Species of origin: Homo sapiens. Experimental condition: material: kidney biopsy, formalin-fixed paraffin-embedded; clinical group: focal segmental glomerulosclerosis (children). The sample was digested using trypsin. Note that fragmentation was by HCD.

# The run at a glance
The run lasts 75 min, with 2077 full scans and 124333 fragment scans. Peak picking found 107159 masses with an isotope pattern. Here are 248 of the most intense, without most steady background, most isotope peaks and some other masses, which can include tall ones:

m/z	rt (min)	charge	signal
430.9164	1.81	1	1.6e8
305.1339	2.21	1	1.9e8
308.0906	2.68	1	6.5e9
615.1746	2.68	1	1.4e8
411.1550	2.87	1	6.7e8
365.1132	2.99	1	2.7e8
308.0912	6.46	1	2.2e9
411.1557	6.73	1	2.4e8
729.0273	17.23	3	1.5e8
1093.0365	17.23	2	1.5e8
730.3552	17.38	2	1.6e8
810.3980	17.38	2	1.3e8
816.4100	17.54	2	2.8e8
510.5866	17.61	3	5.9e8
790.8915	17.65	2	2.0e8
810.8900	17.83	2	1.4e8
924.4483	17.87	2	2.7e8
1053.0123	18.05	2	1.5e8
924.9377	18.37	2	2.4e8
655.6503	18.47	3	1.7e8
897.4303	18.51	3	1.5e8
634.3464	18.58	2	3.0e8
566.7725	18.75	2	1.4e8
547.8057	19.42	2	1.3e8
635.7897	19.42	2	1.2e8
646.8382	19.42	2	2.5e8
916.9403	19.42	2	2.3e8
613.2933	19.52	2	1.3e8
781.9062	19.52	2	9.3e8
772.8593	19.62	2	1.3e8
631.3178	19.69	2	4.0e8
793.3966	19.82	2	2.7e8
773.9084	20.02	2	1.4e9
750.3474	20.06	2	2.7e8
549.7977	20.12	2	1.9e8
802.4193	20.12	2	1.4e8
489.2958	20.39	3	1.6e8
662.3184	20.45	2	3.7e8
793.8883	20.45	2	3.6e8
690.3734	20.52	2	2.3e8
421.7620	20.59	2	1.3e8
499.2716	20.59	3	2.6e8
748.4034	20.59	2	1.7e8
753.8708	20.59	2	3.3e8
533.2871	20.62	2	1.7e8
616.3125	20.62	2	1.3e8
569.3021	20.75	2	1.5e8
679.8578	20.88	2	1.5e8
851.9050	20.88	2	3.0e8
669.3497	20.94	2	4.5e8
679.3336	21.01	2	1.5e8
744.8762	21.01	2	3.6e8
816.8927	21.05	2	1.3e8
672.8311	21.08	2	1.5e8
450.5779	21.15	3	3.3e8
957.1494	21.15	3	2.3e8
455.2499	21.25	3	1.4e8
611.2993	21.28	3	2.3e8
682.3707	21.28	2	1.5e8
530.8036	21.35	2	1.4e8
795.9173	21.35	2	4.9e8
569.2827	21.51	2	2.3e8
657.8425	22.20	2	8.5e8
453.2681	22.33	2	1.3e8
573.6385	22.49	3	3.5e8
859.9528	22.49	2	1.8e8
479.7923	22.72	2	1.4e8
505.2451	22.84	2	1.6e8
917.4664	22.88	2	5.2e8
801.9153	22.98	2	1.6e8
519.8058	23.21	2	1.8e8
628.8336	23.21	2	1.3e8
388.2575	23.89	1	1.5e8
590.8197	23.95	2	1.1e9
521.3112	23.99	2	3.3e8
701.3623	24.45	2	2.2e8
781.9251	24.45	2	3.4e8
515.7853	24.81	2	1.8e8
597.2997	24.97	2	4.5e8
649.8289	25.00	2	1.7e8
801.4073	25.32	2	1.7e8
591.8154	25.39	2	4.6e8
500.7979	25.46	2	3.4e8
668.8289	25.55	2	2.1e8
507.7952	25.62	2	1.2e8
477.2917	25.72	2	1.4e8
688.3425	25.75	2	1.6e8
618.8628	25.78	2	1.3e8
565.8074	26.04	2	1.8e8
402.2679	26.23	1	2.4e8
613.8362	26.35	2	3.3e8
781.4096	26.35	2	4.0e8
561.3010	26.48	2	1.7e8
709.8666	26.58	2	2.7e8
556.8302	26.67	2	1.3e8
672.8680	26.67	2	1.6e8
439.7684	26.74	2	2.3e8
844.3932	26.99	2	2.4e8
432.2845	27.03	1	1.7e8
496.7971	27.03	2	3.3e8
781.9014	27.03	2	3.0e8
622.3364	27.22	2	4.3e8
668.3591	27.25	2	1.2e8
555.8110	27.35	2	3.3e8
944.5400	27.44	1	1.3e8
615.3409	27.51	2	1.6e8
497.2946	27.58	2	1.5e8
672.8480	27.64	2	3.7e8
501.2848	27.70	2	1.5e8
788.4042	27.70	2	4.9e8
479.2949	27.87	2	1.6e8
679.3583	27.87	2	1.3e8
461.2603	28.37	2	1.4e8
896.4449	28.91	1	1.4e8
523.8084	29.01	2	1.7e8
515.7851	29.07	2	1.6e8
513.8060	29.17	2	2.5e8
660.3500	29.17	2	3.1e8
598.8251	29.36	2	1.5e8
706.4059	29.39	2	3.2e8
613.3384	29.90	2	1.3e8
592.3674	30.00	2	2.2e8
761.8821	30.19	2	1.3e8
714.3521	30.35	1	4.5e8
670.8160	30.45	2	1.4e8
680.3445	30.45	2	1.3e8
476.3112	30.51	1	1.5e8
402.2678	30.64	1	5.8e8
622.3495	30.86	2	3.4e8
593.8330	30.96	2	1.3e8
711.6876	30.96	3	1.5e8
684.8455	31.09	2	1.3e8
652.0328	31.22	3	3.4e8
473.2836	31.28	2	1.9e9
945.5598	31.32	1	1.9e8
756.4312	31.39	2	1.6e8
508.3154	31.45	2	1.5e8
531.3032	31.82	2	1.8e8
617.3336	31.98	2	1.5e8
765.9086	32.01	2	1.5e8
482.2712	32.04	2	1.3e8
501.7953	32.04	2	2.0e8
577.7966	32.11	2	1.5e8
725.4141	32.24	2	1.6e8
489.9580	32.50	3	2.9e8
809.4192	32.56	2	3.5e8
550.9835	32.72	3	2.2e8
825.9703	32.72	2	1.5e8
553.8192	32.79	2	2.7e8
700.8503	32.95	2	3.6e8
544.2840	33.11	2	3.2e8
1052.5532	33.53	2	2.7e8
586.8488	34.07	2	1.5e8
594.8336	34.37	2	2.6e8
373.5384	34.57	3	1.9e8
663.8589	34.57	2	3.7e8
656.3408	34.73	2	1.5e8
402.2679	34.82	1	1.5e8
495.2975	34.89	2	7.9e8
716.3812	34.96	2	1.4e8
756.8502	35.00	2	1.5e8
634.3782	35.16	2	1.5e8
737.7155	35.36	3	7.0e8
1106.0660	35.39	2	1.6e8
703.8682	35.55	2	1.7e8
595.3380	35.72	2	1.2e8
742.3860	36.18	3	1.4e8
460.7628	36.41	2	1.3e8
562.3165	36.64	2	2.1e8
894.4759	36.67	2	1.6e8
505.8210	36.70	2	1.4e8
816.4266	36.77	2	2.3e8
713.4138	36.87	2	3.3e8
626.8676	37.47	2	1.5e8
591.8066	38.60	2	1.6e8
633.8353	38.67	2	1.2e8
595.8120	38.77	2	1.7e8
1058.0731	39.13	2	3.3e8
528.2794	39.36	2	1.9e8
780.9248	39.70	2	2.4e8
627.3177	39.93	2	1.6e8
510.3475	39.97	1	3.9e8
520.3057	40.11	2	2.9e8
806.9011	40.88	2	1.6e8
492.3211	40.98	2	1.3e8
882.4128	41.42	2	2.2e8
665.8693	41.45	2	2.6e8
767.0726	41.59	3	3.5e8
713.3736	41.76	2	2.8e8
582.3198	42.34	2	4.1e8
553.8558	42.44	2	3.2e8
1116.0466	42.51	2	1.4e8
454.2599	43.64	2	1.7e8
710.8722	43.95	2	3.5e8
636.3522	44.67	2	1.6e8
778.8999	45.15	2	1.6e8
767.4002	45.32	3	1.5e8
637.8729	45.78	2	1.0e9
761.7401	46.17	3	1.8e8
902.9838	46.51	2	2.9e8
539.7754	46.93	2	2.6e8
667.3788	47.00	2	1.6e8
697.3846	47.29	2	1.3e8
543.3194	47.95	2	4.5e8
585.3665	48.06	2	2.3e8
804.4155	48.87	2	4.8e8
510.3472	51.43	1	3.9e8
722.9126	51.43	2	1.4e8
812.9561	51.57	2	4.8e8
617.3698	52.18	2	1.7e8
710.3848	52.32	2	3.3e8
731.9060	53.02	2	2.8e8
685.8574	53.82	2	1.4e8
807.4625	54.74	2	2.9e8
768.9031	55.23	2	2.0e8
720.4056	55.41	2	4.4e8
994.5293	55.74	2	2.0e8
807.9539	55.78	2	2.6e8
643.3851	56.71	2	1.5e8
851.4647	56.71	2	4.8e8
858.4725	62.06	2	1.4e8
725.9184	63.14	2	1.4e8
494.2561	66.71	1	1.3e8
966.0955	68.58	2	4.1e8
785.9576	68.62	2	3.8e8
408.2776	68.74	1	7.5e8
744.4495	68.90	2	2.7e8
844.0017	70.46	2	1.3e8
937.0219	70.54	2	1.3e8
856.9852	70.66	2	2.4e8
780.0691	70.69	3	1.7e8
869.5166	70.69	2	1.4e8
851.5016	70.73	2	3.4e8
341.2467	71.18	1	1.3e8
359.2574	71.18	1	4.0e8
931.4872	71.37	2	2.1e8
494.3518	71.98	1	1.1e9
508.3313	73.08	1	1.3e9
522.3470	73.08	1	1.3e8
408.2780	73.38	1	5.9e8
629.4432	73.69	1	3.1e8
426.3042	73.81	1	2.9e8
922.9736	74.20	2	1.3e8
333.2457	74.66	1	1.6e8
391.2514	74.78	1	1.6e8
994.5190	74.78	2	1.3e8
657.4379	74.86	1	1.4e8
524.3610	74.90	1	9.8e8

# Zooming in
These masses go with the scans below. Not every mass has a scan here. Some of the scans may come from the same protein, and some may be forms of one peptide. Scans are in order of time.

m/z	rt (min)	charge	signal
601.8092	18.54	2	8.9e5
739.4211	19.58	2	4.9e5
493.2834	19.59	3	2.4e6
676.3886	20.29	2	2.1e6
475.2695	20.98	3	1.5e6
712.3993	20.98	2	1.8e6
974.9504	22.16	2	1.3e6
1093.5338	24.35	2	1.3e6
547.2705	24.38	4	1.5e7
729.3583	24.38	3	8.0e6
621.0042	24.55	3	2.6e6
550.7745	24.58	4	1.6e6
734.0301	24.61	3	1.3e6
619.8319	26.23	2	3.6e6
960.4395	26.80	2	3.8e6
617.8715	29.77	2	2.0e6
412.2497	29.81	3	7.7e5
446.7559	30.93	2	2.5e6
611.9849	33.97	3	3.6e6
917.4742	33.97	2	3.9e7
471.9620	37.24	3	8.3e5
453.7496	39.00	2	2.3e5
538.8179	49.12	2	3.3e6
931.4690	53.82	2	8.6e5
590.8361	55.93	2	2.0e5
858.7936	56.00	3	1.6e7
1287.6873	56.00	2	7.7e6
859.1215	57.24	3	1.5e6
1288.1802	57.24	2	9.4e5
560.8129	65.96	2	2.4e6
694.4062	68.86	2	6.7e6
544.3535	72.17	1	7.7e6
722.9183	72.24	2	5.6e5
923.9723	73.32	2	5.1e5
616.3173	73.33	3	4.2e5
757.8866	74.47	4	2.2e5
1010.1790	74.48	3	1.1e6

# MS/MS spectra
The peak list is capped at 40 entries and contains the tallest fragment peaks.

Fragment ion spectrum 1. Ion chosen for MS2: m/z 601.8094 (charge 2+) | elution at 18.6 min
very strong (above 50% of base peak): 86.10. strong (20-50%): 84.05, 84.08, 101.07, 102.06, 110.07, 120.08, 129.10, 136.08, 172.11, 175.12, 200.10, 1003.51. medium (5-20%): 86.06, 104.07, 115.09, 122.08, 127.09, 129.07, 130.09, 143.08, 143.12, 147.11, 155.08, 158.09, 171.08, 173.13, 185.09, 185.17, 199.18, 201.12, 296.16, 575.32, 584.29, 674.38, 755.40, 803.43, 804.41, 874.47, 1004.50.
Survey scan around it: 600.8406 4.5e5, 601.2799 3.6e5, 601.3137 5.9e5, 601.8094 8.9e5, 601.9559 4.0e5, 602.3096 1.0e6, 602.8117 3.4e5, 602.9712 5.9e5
Proposed sequence: (+57.02)-AAEAEVELSAR, 75%
Interpreted peaks:
175.12: y1
575.32: y5
674.38: y6
803.43: y7
874.47: y8
1003.51: y9
129.07: b1
200.10: b2
158.09: y1-NH3
101.07: a1
172.11: a2
173.13: int LS-CO
201.12: int LS
84.05: imm E-H2O
86.10: imm L/I
102.06: imm E

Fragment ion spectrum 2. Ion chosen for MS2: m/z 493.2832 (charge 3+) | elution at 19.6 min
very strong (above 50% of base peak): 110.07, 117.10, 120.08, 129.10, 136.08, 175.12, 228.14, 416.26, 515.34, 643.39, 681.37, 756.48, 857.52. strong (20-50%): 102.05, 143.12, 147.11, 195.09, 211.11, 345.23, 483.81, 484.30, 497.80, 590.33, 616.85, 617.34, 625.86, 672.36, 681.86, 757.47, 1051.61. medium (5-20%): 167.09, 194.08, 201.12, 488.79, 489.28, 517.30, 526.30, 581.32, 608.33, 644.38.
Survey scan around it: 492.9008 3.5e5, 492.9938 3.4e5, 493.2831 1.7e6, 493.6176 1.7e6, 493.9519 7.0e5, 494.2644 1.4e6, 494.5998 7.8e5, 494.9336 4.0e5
Proposed sequence: VQAQGHTLQVAGLR, 99%
Interpreted peaks:
175.12: y1
345.23: y3
416.26: y4
515.34: y5
643.39: y6
756.48: y7
857.52: y8
497.80: y9^2
1051.61: y10
590.33: y11^2
625.86: y12^2
228.14: b2
488.79: y9-H2O^2
489.28: y9-NH3^2
517.30: y10-H2O^2
616.85: y12-H2O^2
617.34: y12-NH3^2
681.37: y13-NH3^2
211.11: b2-NH3
110.07: imm H

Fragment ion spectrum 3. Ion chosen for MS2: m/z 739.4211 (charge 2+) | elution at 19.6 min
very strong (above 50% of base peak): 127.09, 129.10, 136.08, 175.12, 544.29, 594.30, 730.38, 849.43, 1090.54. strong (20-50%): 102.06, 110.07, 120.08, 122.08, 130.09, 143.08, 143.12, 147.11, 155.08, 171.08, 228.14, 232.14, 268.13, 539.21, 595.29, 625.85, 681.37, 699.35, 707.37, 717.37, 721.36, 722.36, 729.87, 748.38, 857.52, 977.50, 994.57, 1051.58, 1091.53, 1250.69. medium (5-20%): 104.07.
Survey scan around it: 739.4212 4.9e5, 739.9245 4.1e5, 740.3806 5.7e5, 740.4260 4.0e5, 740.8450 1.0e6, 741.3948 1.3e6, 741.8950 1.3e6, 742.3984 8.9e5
The same neutral mass as scan 2, in a different charge state and at about the same time. Recurring here: scan 2's b2, y1, y8 and y12^2.
Proposed sequence: VQAQGHTLQVAGLR, 90%
Interpreted peaks:
175.12: y1
857.52: y8
994.57: y9
1051.58: y10
1250.69: y12
625.85: y12^2
228.14: b2
722.36: b7
681.37: y13-NH3^2
110.07: imm H

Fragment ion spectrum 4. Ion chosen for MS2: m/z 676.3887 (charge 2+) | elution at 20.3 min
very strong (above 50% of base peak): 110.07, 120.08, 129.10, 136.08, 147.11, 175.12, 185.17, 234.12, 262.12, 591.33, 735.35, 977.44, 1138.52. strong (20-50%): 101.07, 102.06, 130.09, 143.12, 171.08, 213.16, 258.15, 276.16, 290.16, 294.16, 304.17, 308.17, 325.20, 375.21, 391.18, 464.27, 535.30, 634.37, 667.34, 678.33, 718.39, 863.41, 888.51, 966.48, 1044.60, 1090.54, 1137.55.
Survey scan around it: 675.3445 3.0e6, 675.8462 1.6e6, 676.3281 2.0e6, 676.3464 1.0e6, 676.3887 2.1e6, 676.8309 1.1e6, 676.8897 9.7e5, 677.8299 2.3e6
Proposed sequence: AVHK(+27.99)AVLTIDEK, 90%
Interpreted peaks:
147.11: y1
276.16: y2
391.18: y3
718.39: y6
888.51: y8
1044.60: y9
591.33: y10^2
308.17: b3
464.27: b4
535.30: b5
634.37: b6
129.10: y1-H2O
130.09: y1-NH3
258.15: y2-H2O
290.16: b3-H2O
143.12: a2
102.06: imm E
110.07: imm H

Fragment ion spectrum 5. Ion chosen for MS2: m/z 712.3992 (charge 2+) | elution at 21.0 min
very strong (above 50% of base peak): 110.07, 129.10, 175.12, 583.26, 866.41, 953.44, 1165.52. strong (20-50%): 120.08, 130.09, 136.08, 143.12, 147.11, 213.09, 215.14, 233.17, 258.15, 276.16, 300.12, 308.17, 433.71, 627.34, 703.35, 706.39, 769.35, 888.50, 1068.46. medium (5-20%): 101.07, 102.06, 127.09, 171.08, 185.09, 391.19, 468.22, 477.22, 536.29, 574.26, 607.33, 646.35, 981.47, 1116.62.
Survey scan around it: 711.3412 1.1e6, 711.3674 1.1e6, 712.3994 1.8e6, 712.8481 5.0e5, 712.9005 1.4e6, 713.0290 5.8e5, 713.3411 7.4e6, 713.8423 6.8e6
Relative to scan 4, the neutral mass is about 72.02 Da heavier. Recurring here: that scan's b3, y1, y2, y3 and y8. Shifted by that mass, divided by the ion's charge: scan 4's b5 to 607.33, b6 to 706.39, y9 to 1116.62, y10^2 to 627.34.
Proposed sequence: AVHK(+100.02)AVLTIDEK, 90%
Interpreted peaks:
147.11: y1
276.16: y2
391.19: y3
888.50: y8
1116.62: y9
627.34: y10^2
308.17: b3
607.33: b5
706.39: b6
129.10: y1-H2O
130.09: y1-NH3
143.12: a2
102.06: imm E
110.07: imm H

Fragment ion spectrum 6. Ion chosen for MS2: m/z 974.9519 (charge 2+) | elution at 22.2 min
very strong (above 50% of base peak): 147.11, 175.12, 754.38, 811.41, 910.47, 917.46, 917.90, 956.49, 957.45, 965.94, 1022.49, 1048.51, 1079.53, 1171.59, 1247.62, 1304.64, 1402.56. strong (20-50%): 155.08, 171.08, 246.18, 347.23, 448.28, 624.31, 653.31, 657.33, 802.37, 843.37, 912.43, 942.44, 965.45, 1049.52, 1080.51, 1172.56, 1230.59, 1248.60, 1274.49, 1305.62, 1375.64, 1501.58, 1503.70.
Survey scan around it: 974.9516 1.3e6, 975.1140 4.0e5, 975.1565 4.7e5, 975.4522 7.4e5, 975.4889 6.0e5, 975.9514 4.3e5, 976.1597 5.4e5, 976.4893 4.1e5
Proposed sequence: unidentified

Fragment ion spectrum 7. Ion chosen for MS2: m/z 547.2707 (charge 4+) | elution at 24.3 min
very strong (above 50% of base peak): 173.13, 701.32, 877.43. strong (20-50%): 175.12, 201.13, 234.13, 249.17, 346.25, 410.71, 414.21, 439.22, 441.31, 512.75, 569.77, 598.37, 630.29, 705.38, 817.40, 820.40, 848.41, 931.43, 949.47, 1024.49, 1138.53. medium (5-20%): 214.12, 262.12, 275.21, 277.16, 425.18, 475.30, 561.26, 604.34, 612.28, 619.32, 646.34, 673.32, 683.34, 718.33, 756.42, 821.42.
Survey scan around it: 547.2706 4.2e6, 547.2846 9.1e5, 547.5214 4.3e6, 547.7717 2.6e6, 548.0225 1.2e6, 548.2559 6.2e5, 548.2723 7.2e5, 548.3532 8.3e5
Proposed sequence: LYHSEAFTVNFGDTEEAKK, 99%
Interpreted peaks:
275.21: y2
346.25: y3
475.30: y4
705.38: y6
820.40: y7
410.71: y7^2
877.43: y8
439.22: y8^2
1024.49: y9
512.75: y9^2
1138.53: y10
569.77: y10^2
619.32: y11^2
277.16: b2
414.21: b3
630.29: b5
701.32: b6
848.41: b7
561.26: y10-NH3^2
612.28: b5-H2O
931.43: b8-H2O
173.13: int TV-CO
201.13: int TV
214.12: int VN
234.13: int NF-CO
262.12: int NF

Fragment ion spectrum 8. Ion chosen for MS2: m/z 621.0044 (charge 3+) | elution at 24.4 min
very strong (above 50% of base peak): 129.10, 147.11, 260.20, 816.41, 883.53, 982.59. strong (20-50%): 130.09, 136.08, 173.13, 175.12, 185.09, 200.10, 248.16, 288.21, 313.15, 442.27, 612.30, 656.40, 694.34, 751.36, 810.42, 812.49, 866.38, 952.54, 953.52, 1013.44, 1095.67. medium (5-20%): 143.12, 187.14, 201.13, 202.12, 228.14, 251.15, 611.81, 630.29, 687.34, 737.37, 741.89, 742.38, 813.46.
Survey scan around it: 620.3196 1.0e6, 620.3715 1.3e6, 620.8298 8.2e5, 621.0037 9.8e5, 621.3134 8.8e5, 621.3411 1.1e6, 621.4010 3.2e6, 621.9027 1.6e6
Proposed sequence: LQHLENELTH(+57.02)DIITK, 20%; alternatively LQHLENE(+57.02)LTHDIITK, 5%; alternatively LQH(+57.02)LENELTHDIITK, 5%
Interpreted peaks under the best match:
147.11: y1
248.16: y2
741.89: y12^2
810.42: y13^2
694.34: b11^2
129.10: y1-H2O
130.09: y1-NH3
742.38: b12-NH3^2

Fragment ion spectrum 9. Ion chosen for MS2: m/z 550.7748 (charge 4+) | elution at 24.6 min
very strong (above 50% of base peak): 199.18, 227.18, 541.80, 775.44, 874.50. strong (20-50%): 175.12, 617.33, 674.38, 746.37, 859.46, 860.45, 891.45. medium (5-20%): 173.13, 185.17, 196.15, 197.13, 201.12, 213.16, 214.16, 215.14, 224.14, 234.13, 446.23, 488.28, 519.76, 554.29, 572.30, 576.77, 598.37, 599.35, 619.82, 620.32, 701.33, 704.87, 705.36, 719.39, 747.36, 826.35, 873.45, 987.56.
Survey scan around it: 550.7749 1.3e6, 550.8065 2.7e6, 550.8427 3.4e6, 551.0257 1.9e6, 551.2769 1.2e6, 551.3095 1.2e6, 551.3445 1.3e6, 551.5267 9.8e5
Proposed sequence: LYHSEAFTVNFGDTEEAK(+14.02)K, 20%; alternatively LYHSEAFTVNFGDTE(+14.02)EAKK, 5%; alternatively LYHSEAFTVNFGDTEE(+14.02)AKK, 5%
Interpreted peaks under the best match:
719.39: y6
891.45: y8
446.23: y8^2
519.76: y9^2
576.77: y10^2
701.33: b6

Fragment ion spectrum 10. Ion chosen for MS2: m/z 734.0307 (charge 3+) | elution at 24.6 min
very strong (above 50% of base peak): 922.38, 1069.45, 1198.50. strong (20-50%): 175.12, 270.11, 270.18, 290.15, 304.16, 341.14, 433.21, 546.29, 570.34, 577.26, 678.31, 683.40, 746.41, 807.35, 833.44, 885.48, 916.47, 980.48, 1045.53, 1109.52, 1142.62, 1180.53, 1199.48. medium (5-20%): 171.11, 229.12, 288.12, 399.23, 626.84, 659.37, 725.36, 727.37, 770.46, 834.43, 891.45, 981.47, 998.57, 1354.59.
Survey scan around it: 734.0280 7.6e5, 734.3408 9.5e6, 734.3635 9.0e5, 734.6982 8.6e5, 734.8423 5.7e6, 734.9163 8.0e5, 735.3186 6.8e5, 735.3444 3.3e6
Proposed sequence: unknown

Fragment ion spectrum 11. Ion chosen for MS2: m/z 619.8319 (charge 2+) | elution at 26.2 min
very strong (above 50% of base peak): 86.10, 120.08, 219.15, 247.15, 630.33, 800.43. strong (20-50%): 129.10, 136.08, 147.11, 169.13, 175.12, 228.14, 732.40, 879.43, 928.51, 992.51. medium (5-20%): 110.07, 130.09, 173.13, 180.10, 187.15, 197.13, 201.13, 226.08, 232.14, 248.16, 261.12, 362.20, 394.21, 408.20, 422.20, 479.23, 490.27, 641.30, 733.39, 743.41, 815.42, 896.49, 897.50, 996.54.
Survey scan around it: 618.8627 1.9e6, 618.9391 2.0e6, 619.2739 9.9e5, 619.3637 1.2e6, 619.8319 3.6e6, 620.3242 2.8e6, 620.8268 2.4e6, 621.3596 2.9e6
Proposed sequence: VFLM(+15.99)IEQNTK, 99%
Interpreted peaks:
147.11: y1
362.20: y3
490.27: y4
732.40: y6
879.43: y7
992.51: y8
247.15: b2
129.10: y1-H2O
130.09: y1-NH3
219.15: a2
86.10: imm L/I
120.08: imm F

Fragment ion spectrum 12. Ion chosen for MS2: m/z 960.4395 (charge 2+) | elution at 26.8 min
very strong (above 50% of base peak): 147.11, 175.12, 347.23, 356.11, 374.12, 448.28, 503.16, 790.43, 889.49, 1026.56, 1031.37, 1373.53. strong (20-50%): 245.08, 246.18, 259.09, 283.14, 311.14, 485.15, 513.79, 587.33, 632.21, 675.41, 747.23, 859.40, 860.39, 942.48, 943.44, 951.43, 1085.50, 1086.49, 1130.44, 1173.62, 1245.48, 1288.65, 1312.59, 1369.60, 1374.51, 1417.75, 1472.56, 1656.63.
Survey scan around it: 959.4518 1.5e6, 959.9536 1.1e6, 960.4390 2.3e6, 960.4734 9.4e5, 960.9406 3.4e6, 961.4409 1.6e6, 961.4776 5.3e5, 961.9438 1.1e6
Proposed sequence: (+27.99)-DTEEEDFHVDQVTTVK, 85%
Interpreted peaks:
147.11: y1
246.18: y2
347.23: y3
448.28: y4
675.41: y6
790.43: y7
889.49: y8
1026.56: y9
513.79: y9^2
1173.62: y10
587.33: y10^2
1288.65: y11
245.08: b2
374.12: b3
503.16: b4
632.21: b5
747.23: b6
1031.37: b8
1130.44: b9
1245.48: b10
1373.53: b11
1472.56: b12
356.11: b3-H2O
485.15: b4-H2O
951.43: precursor-H2O^2
259.09: int EE

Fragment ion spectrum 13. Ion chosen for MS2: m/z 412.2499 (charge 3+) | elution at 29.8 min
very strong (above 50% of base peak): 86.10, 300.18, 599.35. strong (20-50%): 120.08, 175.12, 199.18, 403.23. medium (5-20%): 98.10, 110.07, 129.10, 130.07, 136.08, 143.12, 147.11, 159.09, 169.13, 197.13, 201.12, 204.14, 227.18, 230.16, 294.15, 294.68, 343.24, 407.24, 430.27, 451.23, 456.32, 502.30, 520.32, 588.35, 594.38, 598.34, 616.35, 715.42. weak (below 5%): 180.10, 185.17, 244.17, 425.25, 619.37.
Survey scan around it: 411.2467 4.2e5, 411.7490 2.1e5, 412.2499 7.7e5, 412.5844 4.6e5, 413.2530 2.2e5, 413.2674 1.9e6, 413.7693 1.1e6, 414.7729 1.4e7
Proposed sequence: K(+14.02)LSSWVLLM(+15.99)K, 90%
Interpreted peaks:
147.11: y1
294.15: y2
407.24: y3
520.32: y4
619.37: y5
403.23: y6^2
343.24: b3
430.27: b4
616.35: b5
715.42: b6
129.10: y1-H2O
456.32: y4-CH4SO
598.34: b5-H2O
588.35: a5
86.10: imm L/I
159.09: imm W

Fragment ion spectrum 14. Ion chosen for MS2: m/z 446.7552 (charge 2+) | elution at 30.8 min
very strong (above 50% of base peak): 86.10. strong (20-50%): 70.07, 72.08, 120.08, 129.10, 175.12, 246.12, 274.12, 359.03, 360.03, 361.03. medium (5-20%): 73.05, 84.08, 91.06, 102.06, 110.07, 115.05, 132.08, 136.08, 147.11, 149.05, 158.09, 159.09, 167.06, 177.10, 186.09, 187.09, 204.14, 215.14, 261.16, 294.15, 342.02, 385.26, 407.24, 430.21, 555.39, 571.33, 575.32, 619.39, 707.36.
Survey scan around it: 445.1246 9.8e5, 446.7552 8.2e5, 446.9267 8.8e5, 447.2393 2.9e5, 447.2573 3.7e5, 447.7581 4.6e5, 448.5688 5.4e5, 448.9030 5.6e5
Against scan 13, this peptide measures about 342.23 Da lighter. The peaks in common include that scan's y1, y2 and y3. Shifted by that mass: scan 13's b5 to 274.12 (b2 here).
Proposed sequence: SWVLLM(+15.99)K, 60%
Interpreted peaks:
147.11: y1
294.15: y2
407.24: y3
619.39: y5
274.12: b2
129.10: y1-H2O
555.39: y5-CH4SO
246.12: a2
72.08: imm V
84.08: imm K-NH3
86.10: imm L/I
159.09: imm W

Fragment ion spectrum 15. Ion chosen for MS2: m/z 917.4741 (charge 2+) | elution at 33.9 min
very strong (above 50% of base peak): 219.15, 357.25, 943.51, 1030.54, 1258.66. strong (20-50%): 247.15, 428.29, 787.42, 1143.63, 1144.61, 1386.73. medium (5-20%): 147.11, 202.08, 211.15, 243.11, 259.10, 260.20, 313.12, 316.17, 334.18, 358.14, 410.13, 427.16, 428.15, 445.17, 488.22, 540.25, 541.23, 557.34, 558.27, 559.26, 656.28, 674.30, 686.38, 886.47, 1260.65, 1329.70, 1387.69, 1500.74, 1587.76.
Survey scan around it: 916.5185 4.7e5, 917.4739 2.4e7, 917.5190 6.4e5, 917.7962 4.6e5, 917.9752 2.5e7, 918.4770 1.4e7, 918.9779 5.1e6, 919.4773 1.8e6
Proposed sequence: VFSNGADLSGVTEEAPLK, 99%
Interpreted peaks:
147.11: y1
260.20: y2
357.25: y3
428.29: y4
686.38: y6
787.42: y7
943.51: y9
1030.54: y10
1143.63: y11
1258.66: y12
1329.70: y13
1386.73: y14
247.15: b2
334.18: b3
316.17: b3-H2O
488.22: b5-NH3
558.27: b6-H2O
559.26: b6-NH3
219.15: a2
202.08: int SN
211.15: int PL
243.11: int NGA
259.10: int SNG

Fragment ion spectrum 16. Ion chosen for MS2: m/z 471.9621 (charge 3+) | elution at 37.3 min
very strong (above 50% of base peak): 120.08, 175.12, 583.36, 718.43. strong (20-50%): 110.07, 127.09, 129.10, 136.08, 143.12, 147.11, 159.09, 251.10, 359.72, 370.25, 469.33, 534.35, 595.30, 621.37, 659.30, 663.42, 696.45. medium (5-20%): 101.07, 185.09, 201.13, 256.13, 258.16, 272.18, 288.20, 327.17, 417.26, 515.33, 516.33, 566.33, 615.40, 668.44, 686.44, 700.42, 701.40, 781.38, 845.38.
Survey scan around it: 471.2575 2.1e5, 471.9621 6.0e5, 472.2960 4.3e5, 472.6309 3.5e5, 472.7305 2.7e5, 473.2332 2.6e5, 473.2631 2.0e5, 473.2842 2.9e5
Proposed sequence: K(+14.02)QVVNIPSFIVR, 80%
Interpreted peaks:
175.12: y1
534.35: y4
621.37: y5
718.43: y6
359.72: y6^2
370.25: b3
583.36: b5
696.45: b6
516.33: y4-H2O
700.42: y6-H2O
701.40: y6-NH3
127.09: b2-H2O^2
566.33: b5-NH3
185.09: int PS
101.07: imm Q
120.08: imm F

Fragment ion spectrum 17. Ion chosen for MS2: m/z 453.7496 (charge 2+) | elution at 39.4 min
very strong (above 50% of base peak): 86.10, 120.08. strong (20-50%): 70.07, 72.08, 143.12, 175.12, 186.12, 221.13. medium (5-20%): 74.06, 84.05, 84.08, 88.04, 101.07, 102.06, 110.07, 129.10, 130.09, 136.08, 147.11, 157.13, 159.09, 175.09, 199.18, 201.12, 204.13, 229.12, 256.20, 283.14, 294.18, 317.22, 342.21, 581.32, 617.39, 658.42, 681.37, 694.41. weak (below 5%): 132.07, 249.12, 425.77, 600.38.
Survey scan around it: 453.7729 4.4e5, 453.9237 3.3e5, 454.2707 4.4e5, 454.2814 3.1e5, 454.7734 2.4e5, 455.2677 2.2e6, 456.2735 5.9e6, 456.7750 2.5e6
Proposed sequence: LAVDWFR, 35%
Interpreted peaks:
175.12: y1
157.13: a2
256.20: a3
72.08: imm V
86.10: imm L/I
88.04: imm D
120.08: imm F
159.09: imm W

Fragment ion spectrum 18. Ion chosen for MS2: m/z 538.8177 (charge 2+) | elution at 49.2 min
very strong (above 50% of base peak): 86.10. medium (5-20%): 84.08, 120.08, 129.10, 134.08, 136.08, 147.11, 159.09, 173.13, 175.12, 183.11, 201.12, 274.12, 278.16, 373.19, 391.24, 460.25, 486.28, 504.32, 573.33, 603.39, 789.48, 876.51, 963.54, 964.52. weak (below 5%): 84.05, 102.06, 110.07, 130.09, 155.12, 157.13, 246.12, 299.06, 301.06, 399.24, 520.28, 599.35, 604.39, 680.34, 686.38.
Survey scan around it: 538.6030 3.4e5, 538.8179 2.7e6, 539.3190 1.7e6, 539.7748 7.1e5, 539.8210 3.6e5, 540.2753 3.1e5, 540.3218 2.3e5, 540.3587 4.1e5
Proposed sequence: LSSWVLLMK, 99%
Interpreted peaks:
147.11: y1
278.16: y2
391.24: y3
504.32: y4
603.39: y5
789.48: y6
876.51: y7
963.54: y8
201.12: b2
129.10: y1-H2O
130.09: y1-NH3
183.11: b2-H2O
173.13: a2
246.12: int SW-CO
274.12: int SW
373.19: int SWV
399.24: int WVL
486.28: int SWVL
84.08: imm K-NH3
86.10: imm L/I
159.09: imm W

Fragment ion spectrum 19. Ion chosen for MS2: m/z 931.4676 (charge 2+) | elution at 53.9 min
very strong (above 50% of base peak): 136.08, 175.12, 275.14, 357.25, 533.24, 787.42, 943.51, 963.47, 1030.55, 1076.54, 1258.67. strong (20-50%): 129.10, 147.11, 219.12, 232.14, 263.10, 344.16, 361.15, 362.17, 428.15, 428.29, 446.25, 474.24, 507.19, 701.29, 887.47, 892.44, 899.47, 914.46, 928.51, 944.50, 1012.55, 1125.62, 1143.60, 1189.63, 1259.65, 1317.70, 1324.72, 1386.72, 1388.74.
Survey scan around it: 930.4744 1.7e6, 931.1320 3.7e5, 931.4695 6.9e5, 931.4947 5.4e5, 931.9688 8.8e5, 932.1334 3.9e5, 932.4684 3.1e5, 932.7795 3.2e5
Compared with scan 15, the neutral mass is about 27.99 Da heavier. Shared peaks include scan 15's y1, y3, y4, y7, y9, y10, y12 and y14. Shifted by that mass: that scan's b2 to 275.14, b3 to 362.17.
Proposed sequence: (+27.99)-VFSNGADLSGVTEEAPLK, 85%
Interpreted peaks:
147.11: y1
357.25: y3
428.29: y4
787.42: y7
943.51: y9
1030.55: y10
1258.67: y12
1386.72: y14
275.14: b2
362.17: b3
533.24: b5
129.10: y1-H2O
1012.55: y10-H2O
1125.62: y11-H2O
344.16: b3-H2O
701.29: b7-H2O

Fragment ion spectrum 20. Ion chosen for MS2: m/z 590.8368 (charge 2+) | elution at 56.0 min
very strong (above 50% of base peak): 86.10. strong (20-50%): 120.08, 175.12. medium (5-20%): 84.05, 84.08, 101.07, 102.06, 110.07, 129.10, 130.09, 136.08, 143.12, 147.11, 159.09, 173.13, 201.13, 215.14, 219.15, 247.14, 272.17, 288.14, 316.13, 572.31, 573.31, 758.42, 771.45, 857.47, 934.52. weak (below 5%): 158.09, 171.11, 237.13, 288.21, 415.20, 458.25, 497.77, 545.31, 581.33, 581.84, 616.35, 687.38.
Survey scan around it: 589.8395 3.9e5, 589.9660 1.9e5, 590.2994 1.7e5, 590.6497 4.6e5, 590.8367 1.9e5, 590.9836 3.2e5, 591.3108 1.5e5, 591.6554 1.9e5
Proposed sequence: FVYSLLWPR, 98%
Interpreted peaks:
175.12: y1
272.17: y2
458.25: y3
771.45: y6
934.52: y7
247.14: b2
158.09: y1-NH3
219.15: a2
173.13: int SL-CO
201.13: int SL
86.10: imm L/I
120.08: imm F
136.08: imm Y
159.09: imm W

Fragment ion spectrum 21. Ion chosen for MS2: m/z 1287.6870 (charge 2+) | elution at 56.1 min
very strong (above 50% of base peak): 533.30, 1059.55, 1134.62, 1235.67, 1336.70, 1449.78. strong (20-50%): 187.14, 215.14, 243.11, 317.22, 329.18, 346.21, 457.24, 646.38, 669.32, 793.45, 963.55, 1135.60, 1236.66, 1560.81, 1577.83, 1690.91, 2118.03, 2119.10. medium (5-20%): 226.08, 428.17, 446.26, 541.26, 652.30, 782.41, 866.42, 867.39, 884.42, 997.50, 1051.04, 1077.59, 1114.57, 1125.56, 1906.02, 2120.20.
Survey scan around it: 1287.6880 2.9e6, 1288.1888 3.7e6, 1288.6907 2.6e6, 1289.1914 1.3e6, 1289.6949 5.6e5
Proposed sequence: TLNQPDSQLQLTTGNGLFLSEGLK, 99%
Interpreted peaks:
317.22: y3
446.26: y4
533.30: y5
646.38: y6
793.45: y7
963.55: y9
1077.59: y10
1134.62: y11
1235.67: y12
1336.70: y13
1449.78: y14
1906.02: y18
1059.55: y20^2
215.14: b2
329.18: b3
457.24: b4
669.32: b6
884.42: b8
997.50: b9
1125.56: b10
1560.81: y15-NH3
1051.04: y20-NH3^2
1114.57: y21-H2O^2
652.30: b6-NH3
866.42: b8-H2O
867.39: b8-NH3
187.14: a2
243.11: int NQ
541.26: int PDSQL

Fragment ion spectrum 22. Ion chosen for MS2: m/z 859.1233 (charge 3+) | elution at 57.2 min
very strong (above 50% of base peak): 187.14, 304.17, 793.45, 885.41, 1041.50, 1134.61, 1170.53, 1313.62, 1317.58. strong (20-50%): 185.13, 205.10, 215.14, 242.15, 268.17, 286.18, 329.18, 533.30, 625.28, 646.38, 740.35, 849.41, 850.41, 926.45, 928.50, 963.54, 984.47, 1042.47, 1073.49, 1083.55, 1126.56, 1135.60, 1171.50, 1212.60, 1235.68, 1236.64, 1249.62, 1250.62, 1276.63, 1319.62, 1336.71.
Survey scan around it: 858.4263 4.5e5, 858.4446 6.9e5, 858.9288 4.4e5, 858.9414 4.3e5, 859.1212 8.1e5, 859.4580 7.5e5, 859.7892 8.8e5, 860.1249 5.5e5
Proposed sequence: TLNQPDSQ(+0.98)LQLTTGNGLFLSEGLK, 45%; alternatively TLNQ(+0.98)PDSQLQLTTGNGLFLSEGLK, 30%
Interpreted peaks under the best match:
533.30: y5
646.38: y6
793.45: y7
963.54: y9
1134.61: y11
1235.68: y12
1336.71: y13
215.14: b2
329.18: b3
885.41: b8
187.14: a2

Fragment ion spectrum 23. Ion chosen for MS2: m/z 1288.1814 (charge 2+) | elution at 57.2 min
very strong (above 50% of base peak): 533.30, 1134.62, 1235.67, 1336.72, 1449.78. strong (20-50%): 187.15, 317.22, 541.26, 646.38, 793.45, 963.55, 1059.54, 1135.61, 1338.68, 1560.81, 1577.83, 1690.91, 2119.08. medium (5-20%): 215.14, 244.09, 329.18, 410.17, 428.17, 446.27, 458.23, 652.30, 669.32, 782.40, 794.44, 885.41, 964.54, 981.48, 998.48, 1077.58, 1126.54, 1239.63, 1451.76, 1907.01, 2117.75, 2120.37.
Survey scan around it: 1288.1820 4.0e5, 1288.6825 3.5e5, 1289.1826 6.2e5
Relative to scan 21, the neutral mass is about 0.99 Da heavier. The peaks in common include that scan's y6, y7, y9, y10, y11, y12, y13 and y14. Moved by the same mass: scan 21's b8 to 885.41, b9 to 998.48, b10 to 1126.54, y18 to 1907.01.
Proposed sequence: TLNQPDSQ(+0.98)LQLTTGNGLFLSEGLK, 80%; alternatively TLNQ(+0.98)PDSQLQLTTGNGLFLSEGLK, 15%
Interpreted peaks under the best match:
317.22: y3
446.27: y4
533.30: y5
646.38: y6
793.45: y7
963.55: y9
1077.58: y10
1134.62: y11
1235.67: y12
1336.72: y13
1449.78: y14
1577.83: y15
1690.91: y16
1907.01: y18
2119.08: y20
215.14: b2
329.18: b3
669.32: b6
885.41: b8
998.48: b9
1126.54: b10
1239.63: b11
1560.81: y15-NH3
652.30: b6-NH3
187.15: a2
458.23: int SQ(+0.98)LQ

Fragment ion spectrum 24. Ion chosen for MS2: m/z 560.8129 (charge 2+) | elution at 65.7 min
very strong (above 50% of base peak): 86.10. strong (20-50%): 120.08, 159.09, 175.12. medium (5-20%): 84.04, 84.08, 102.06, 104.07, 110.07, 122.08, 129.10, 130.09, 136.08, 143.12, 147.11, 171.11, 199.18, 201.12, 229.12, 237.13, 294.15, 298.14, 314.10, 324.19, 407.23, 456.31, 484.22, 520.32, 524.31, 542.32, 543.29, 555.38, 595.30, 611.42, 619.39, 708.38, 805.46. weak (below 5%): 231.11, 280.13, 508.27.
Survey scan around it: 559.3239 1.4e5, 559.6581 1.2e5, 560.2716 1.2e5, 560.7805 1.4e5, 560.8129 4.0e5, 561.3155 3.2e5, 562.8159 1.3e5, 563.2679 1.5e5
Relative to scan 13, the neutral mass is about 114.12 Da lighter. Shared peaks include that scan's y1, y2, y3, y4 and y5. Shifted by that mass: that scan's b3 to 229.12 (b2 here).
Proposed sequence: (+27.99)-LSSWVLLM(+15.99)K, 85%
Interpreted peaks:
147.11: y1
294.15: y2
407.23: y3
520.32: y4
619.39: y5
805.46: y6
229.12: b2
129.10: y1-H2O
130.09: y1-NH3
298.14: b3-H2O
484.22: b4-H2O
201.12: a2
84.08: imm K-NH3
86.10: imm L/I
159.09: imm W

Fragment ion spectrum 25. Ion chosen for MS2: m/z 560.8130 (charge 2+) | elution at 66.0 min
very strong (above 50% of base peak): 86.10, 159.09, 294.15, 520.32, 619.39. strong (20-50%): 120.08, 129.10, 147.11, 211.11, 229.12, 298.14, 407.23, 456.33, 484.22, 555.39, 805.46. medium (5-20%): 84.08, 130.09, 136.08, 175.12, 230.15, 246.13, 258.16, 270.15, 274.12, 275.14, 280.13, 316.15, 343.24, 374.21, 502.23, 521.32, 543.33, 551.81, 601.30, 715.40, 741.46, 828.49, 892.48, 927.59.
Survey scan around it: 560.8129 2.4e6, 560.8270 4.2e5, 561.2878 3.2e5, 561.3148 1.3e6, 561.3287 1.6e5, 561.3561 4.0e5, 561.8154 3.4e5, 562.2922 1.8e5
Same precursor as scan 24 and at about the same time. The peaks in common include that scan's b2, y1, y2, y3, y4, y5 and y6.
Proposed sequence: (+27.99)-LSSWVLLM(+15.99)K, 90%
Interpreted peaks:
147.11: y1
294.15: y2
407.23: y3
520.32: y4
619.39: y5
805.46: y6
892.48: y7
229.12: b2
316.15: b3
502.23: b4
601.30: b5
129.10: y1-H2O
130.09: y1-NH3
230.15: y2-CH4SO
343.24: y3-CH4SO
555.39: y5-CH4SO
741.46: y6-CH4SO
211.11: b2-H2O
298.14: b3-H2O
484.22: b4-H2O
551.81: precursor-H2O^2
246.13: int SW-CO
274.12: int SW
84.08: imm K-NH3
86.10: imm L/I
159.09: imm W

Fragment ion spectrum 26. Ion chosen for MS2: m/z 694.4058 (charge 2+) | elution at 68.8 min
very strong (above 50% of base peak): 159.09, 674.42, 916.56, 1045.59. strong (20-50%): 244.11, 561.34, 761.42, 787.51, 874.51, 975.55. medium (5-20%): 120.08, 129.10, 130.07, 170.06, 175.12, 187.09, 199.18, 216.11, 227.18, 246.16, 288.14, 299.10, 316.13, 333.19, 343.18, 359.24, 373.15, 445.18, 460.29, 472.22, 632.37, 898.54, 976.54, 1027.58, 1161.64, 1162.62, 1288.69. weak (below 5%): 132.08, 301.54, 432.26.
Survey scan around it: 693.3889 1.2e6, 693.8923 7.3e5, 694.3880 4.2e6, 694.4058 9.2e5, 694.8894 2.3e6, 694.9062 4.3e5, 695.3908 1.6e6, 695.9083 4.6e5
Proposed sequence: LLWTLESLVTGR, 99%
Interpreted peaks:
175.12: y1
333.19: y3
432.26: y4
632.37: y6
761.42: y7
874.51: y8
975.55: y9
1161.64: y10
227.18: b2
199.18: a2
159.09: imm W

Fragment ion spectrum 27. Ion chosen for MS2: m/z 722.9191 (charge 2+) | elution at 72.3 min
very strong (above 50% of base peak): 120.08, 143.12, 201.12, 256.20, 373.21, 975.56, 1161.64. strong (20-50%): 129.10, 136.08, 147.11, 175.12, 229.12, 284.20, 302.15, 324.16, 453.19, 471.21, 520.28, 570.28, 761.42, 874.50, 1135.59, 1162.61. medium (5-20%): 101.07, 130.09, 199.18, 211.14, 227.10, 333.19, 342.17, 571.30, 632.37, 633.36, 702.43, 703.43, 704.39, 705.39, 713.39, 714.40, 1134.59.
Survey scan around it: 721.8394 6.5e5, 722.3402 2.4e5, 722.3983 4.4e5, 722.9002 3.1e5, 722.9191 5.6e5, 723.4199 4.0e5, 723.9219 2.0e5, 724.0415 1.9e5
Against scan 26, this peptide measures about 57.03 Da heavier. Shared peaks include scan 26's y1, y3, y6, y7, y8, y9 and y10. Shifted by that mass: that scan's b2 to 284.20.
Proposed sequence: (+57.02)-LLWTLESLVTGR, 60%
Interpreted peaks:
175.12: y1
333.19: y3
632.37: y6
761.42: y7
874.50: y8
975.56: y9
1161.64: y10
284.20: b2
143.12: a1
256.20: a2
714.40: precursor-NH3^2
201.12: int SL

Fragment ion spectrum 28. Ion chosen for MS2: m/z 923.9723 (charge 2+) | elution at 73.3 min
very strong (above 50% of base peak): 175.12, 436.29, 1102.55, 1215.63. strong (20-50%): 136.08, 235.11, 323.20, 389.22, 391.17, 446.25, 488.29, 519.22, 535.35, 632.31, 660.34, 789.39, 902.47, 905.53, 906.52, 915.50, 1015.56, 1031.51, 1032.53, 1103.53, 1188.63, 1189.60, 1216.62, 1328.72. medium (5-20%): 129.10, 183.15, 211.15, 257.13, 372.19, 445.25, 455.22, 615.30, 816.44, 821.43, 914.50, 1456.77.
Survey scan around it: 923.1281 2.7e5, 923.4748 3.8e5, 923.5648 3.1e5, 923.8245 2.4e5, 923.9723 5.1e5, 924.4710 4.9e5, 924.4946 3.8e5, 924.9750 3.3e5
Proposed sequence: DFQQLLAELEQEVER, 99%
Interpreted peaks:
175.12: y1
660.34: y5
789.39: y6
902.47: y7
1031.51: y8
1102.55: y9
1215.63: y10
1328.72: y11
1456.77: y12
391.17: b3
519.22: b4
632.31: b5
816.44: b7
235.11: a2
257.13: int QQ

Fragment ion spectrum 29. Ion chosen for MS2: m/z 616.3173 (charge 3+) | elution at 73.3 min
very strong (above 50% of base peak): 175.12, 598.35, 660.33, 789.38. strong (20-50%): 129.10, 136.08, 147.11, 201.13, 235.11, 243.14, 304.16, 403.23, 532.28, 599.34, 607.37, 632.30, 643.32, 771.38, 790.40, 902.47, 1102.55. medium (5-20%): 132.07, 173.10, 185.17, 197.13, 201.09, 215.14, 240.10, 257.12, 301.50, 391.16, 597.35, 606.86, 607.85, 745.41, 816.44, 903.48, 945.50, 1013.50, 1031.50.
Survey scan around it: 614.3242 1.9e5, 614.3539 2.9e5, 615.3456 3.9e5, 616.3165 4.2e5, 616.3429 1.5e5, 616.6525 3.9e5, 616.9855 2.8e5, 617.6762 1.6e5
Same neutral mass as scan 28, in a different charge state and at about the same time. The peaks in common include that scan's b5, b7, y1, y5, y6, y7, y8 and y9.
Proposed sequence: DFQQLLAELEQEVER, 99%
Interpreted peaks:
175.12: y1
304.16: y2
403.23: y3
532.28: y4
660.33: y5
789.38: y6
902.47: y7
1031.50: y8
1102.55: y9
391.16: b3
632.30: b5
816.44: b7
643.32: y5-NH3
1013.50: y8-H2O
235.11: a2
201.09: int AE
215.14: int EL-CO
243.14: int EL

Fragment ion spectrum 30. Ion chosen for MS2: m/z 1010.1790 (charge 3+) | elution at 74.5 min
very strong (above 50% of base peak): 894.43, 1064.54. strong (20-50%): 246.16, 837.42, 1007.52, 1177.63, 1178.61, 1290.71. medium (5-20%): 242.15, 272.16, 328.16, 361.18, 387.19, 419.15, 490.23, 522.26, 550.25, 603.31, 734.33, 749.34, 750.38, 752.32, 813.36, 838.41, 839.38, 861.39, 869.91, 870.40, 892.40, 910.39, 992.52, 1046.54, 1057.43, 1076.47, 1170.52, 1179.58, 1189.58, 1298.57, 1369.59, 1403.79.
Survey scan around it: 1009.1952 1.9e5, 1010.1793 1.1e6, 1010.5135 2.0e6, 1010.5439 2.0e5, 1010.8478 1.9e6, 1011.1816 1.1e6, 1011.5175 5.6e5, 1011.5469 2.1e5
Proposed sequence: SAIDYSDSAM(+15.99)LQAQQLLLGLGSFLEDAR, 99%
Interpreted peaks:
246.16: y2
361.18: y3
490.23: y4
603.31: y5
750.38: y6
837.42: y7
894.43: y8
1007.52: y9
1064.54: y10
1177.63: y11
1290.71: y12
1403.79: y13
272.16: b3
387.19: b4
550.25: b5
752.32: b7
910.39: b9
1057.43: b10
1170.52: b11
1298.57: b12
1369.59: b13
1046.54: y10-H2O
522.26: a5
242.15: int LQ
328.16: int QAQ

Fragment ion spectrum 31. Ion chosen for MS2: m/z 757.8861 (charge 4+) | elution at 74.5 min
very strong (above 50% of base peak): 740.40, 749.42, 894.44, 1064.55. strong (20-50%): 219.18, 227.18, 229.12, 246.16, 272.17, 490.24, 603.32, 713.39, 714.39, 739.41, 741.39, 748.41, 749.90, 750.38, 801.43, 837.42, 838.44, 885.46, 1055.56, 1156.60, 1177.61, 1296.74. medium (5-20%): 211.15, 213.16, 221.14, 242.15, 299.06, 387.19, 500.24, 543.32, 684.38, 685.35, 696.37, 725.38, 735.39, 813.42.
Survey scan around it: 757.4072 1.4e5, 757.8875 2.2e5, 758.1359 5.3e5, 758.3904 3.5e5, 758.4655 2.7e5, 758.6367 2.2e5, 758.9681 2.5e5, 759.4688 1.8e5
Same neutral mass as scan 30, in a different charge state and at about the same time. Recurring here: that scan's b4, y2, y4, y5, y6, y7, y8 and y10.
Proposed sequence: SAIDYSDSAM(+15.99)LQAQQLLLGLGSFLEDAR, 90%
Interpreted peaks:
246.16: y2
490.24: y4
603.32: y5
750.38: y6
837.42: y7
894.44: y8
1064.55: y10
272.17: b3
387.19: b4

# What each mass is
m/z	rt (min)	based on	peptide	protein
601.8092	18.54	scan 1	(+57.02)-AAEAEVELSAR (uncertain)	ALDH16A1, if the peptide is right
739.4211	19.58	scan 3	VQAQGHTLQVAGLR	ALDH16A1
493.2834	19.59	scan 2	VQAQGHTLQVAGLR	ALDH16A1
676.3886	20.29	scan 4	AVHK(+27.99)AVLTIDEK	SERPINA1
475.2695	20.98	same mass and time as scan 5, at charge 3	AVHK(+100.02)AVLTIDEK	SERPINA1
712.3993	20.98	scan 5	AVHK(+100.02)AVLTIDEK	SERPINA1
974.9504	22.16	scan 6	not assigned	-
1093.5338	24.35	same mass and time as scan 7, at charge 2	LYHSEAFTVNFGDTEEAKK	SERPINA1
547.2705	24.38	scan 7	LYHSEAFTVNFGDTEEAKK	SERPINA1
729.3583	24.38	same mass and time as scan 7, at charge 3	LYHSEAFTVNFGDTEEAKK	SERPINA1
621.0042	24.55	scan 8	LQHLENELTH(+57.02)DIITK (only a guess)	SERPINA1, if the peptide is right
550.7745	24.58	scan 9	LYHSEAFTVNFGDTEEAK(+14.02)K (only a guess)	SERPINA1, if the peptide is right
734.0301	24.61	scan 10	not assigned	-
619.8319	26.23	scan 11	VFLM(+15.99)IEQNTK	SERPINA1
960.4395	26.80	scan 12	(+27.99)-DTEEEDFHVDQVTTVK	SERPINA1
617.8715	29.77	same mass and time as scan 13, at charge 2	K(+14.02)LSSWVLLM(+15.99)K	SERPINA1
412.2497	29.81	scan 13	K(+14.02)LSSWVLLM(+15.99)K	SERPINA1
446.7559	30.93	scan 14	SWVLLM(+15.99)K (uncertain)	SERPINA1, if the peptide is right
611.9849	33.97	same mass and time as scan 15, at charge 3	VFSNGADLSGVTEEAPLK	SERPINA1
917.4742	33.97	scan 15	VFSNGADLSGVTEEAPLK	SERPINA1
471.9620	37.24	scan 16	K(+14.02)QVVNIPSFIVR (uncertain)	RPS9, if the peptide is right
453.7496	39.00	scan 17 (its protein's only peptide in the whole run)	LAVDWFR (only a guess)	ZC3H12D, if the peptide is right (rests on one peptide)
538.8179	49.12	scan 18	LSSWVLLMK	SERPINA1
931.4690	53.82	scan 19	(+27.99)-VFSNGADLSGVTEEAPLK	SERPINA1
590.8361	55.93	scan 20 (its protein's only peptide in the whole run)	FVYSLLWPR	CYP8B1 (rests on one peptide)
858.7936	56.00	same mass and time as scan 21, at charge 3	TLNQPDSQLQLTTGNGLFLSEGLK	SERPINA1
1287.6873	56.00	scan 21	TLNQPDSQLQLTTGNGLFLSEGLK	SERPINA1
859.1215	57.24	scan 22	TLNQPDSQ(+0.98)LQLTTGNGLFLSEGLK (only a guess)	SERPINA1, if the peptide is right
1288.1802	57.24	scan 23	TLNQPDSQ(+0.98)LQLTTGNGLFLSEGLK (site uncertain)	SERPINA1
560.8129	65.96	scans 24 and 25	(+27.99)-LSSWVLLM(+15.99)K	SERPINA1
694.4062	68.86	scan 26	LLWTLESLVTGR	ALDH16A1
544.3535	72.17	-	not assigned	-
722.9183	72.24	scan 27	(+57.02)-LLWTLESLVTGR (uncertain)	ALDH16A1, if the peptide is right
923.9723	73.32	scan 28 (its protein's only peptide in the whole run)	DFQQLLAELEQEVER	OGFOD2 (rests on one peptide)
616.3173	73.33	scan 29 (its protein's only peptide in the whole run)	DFQQLLAELEQEVER	OGFOD2 (rests on one peptide)
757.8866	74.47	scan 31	SAIDYSDSAM(+15.99)LQAQQLLLGLGSFLEDAR	CARS2
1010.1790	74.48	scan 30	SAIDYSDSAM(+15.99)LQAQQLLLGLGSFLEDAR	CARS2

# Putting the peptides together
- Scans 2, 3 and 26: 2 peptides of Aldehyde dehydrogenase family 16 member A1 (ALDH16A1, Q8IZ83). These scans cover residues 118-129 and 638-651 of its 802 residues. Scans 1 and 27 may belong here too.
- Scans 4, 5, 7, 11, 12, 13, 15, 18, 19, 21, 23, 24 and 25: 8 peptides of Alpha-1-antitrypsin (SERPINA1, P01009). These scans cover residues 126-149, 161-179, 226-241, 258-267, 335-352, 356-367 and 395-404 of its 418 residues. Scans 8, 9, 14 and 22 may belong here too.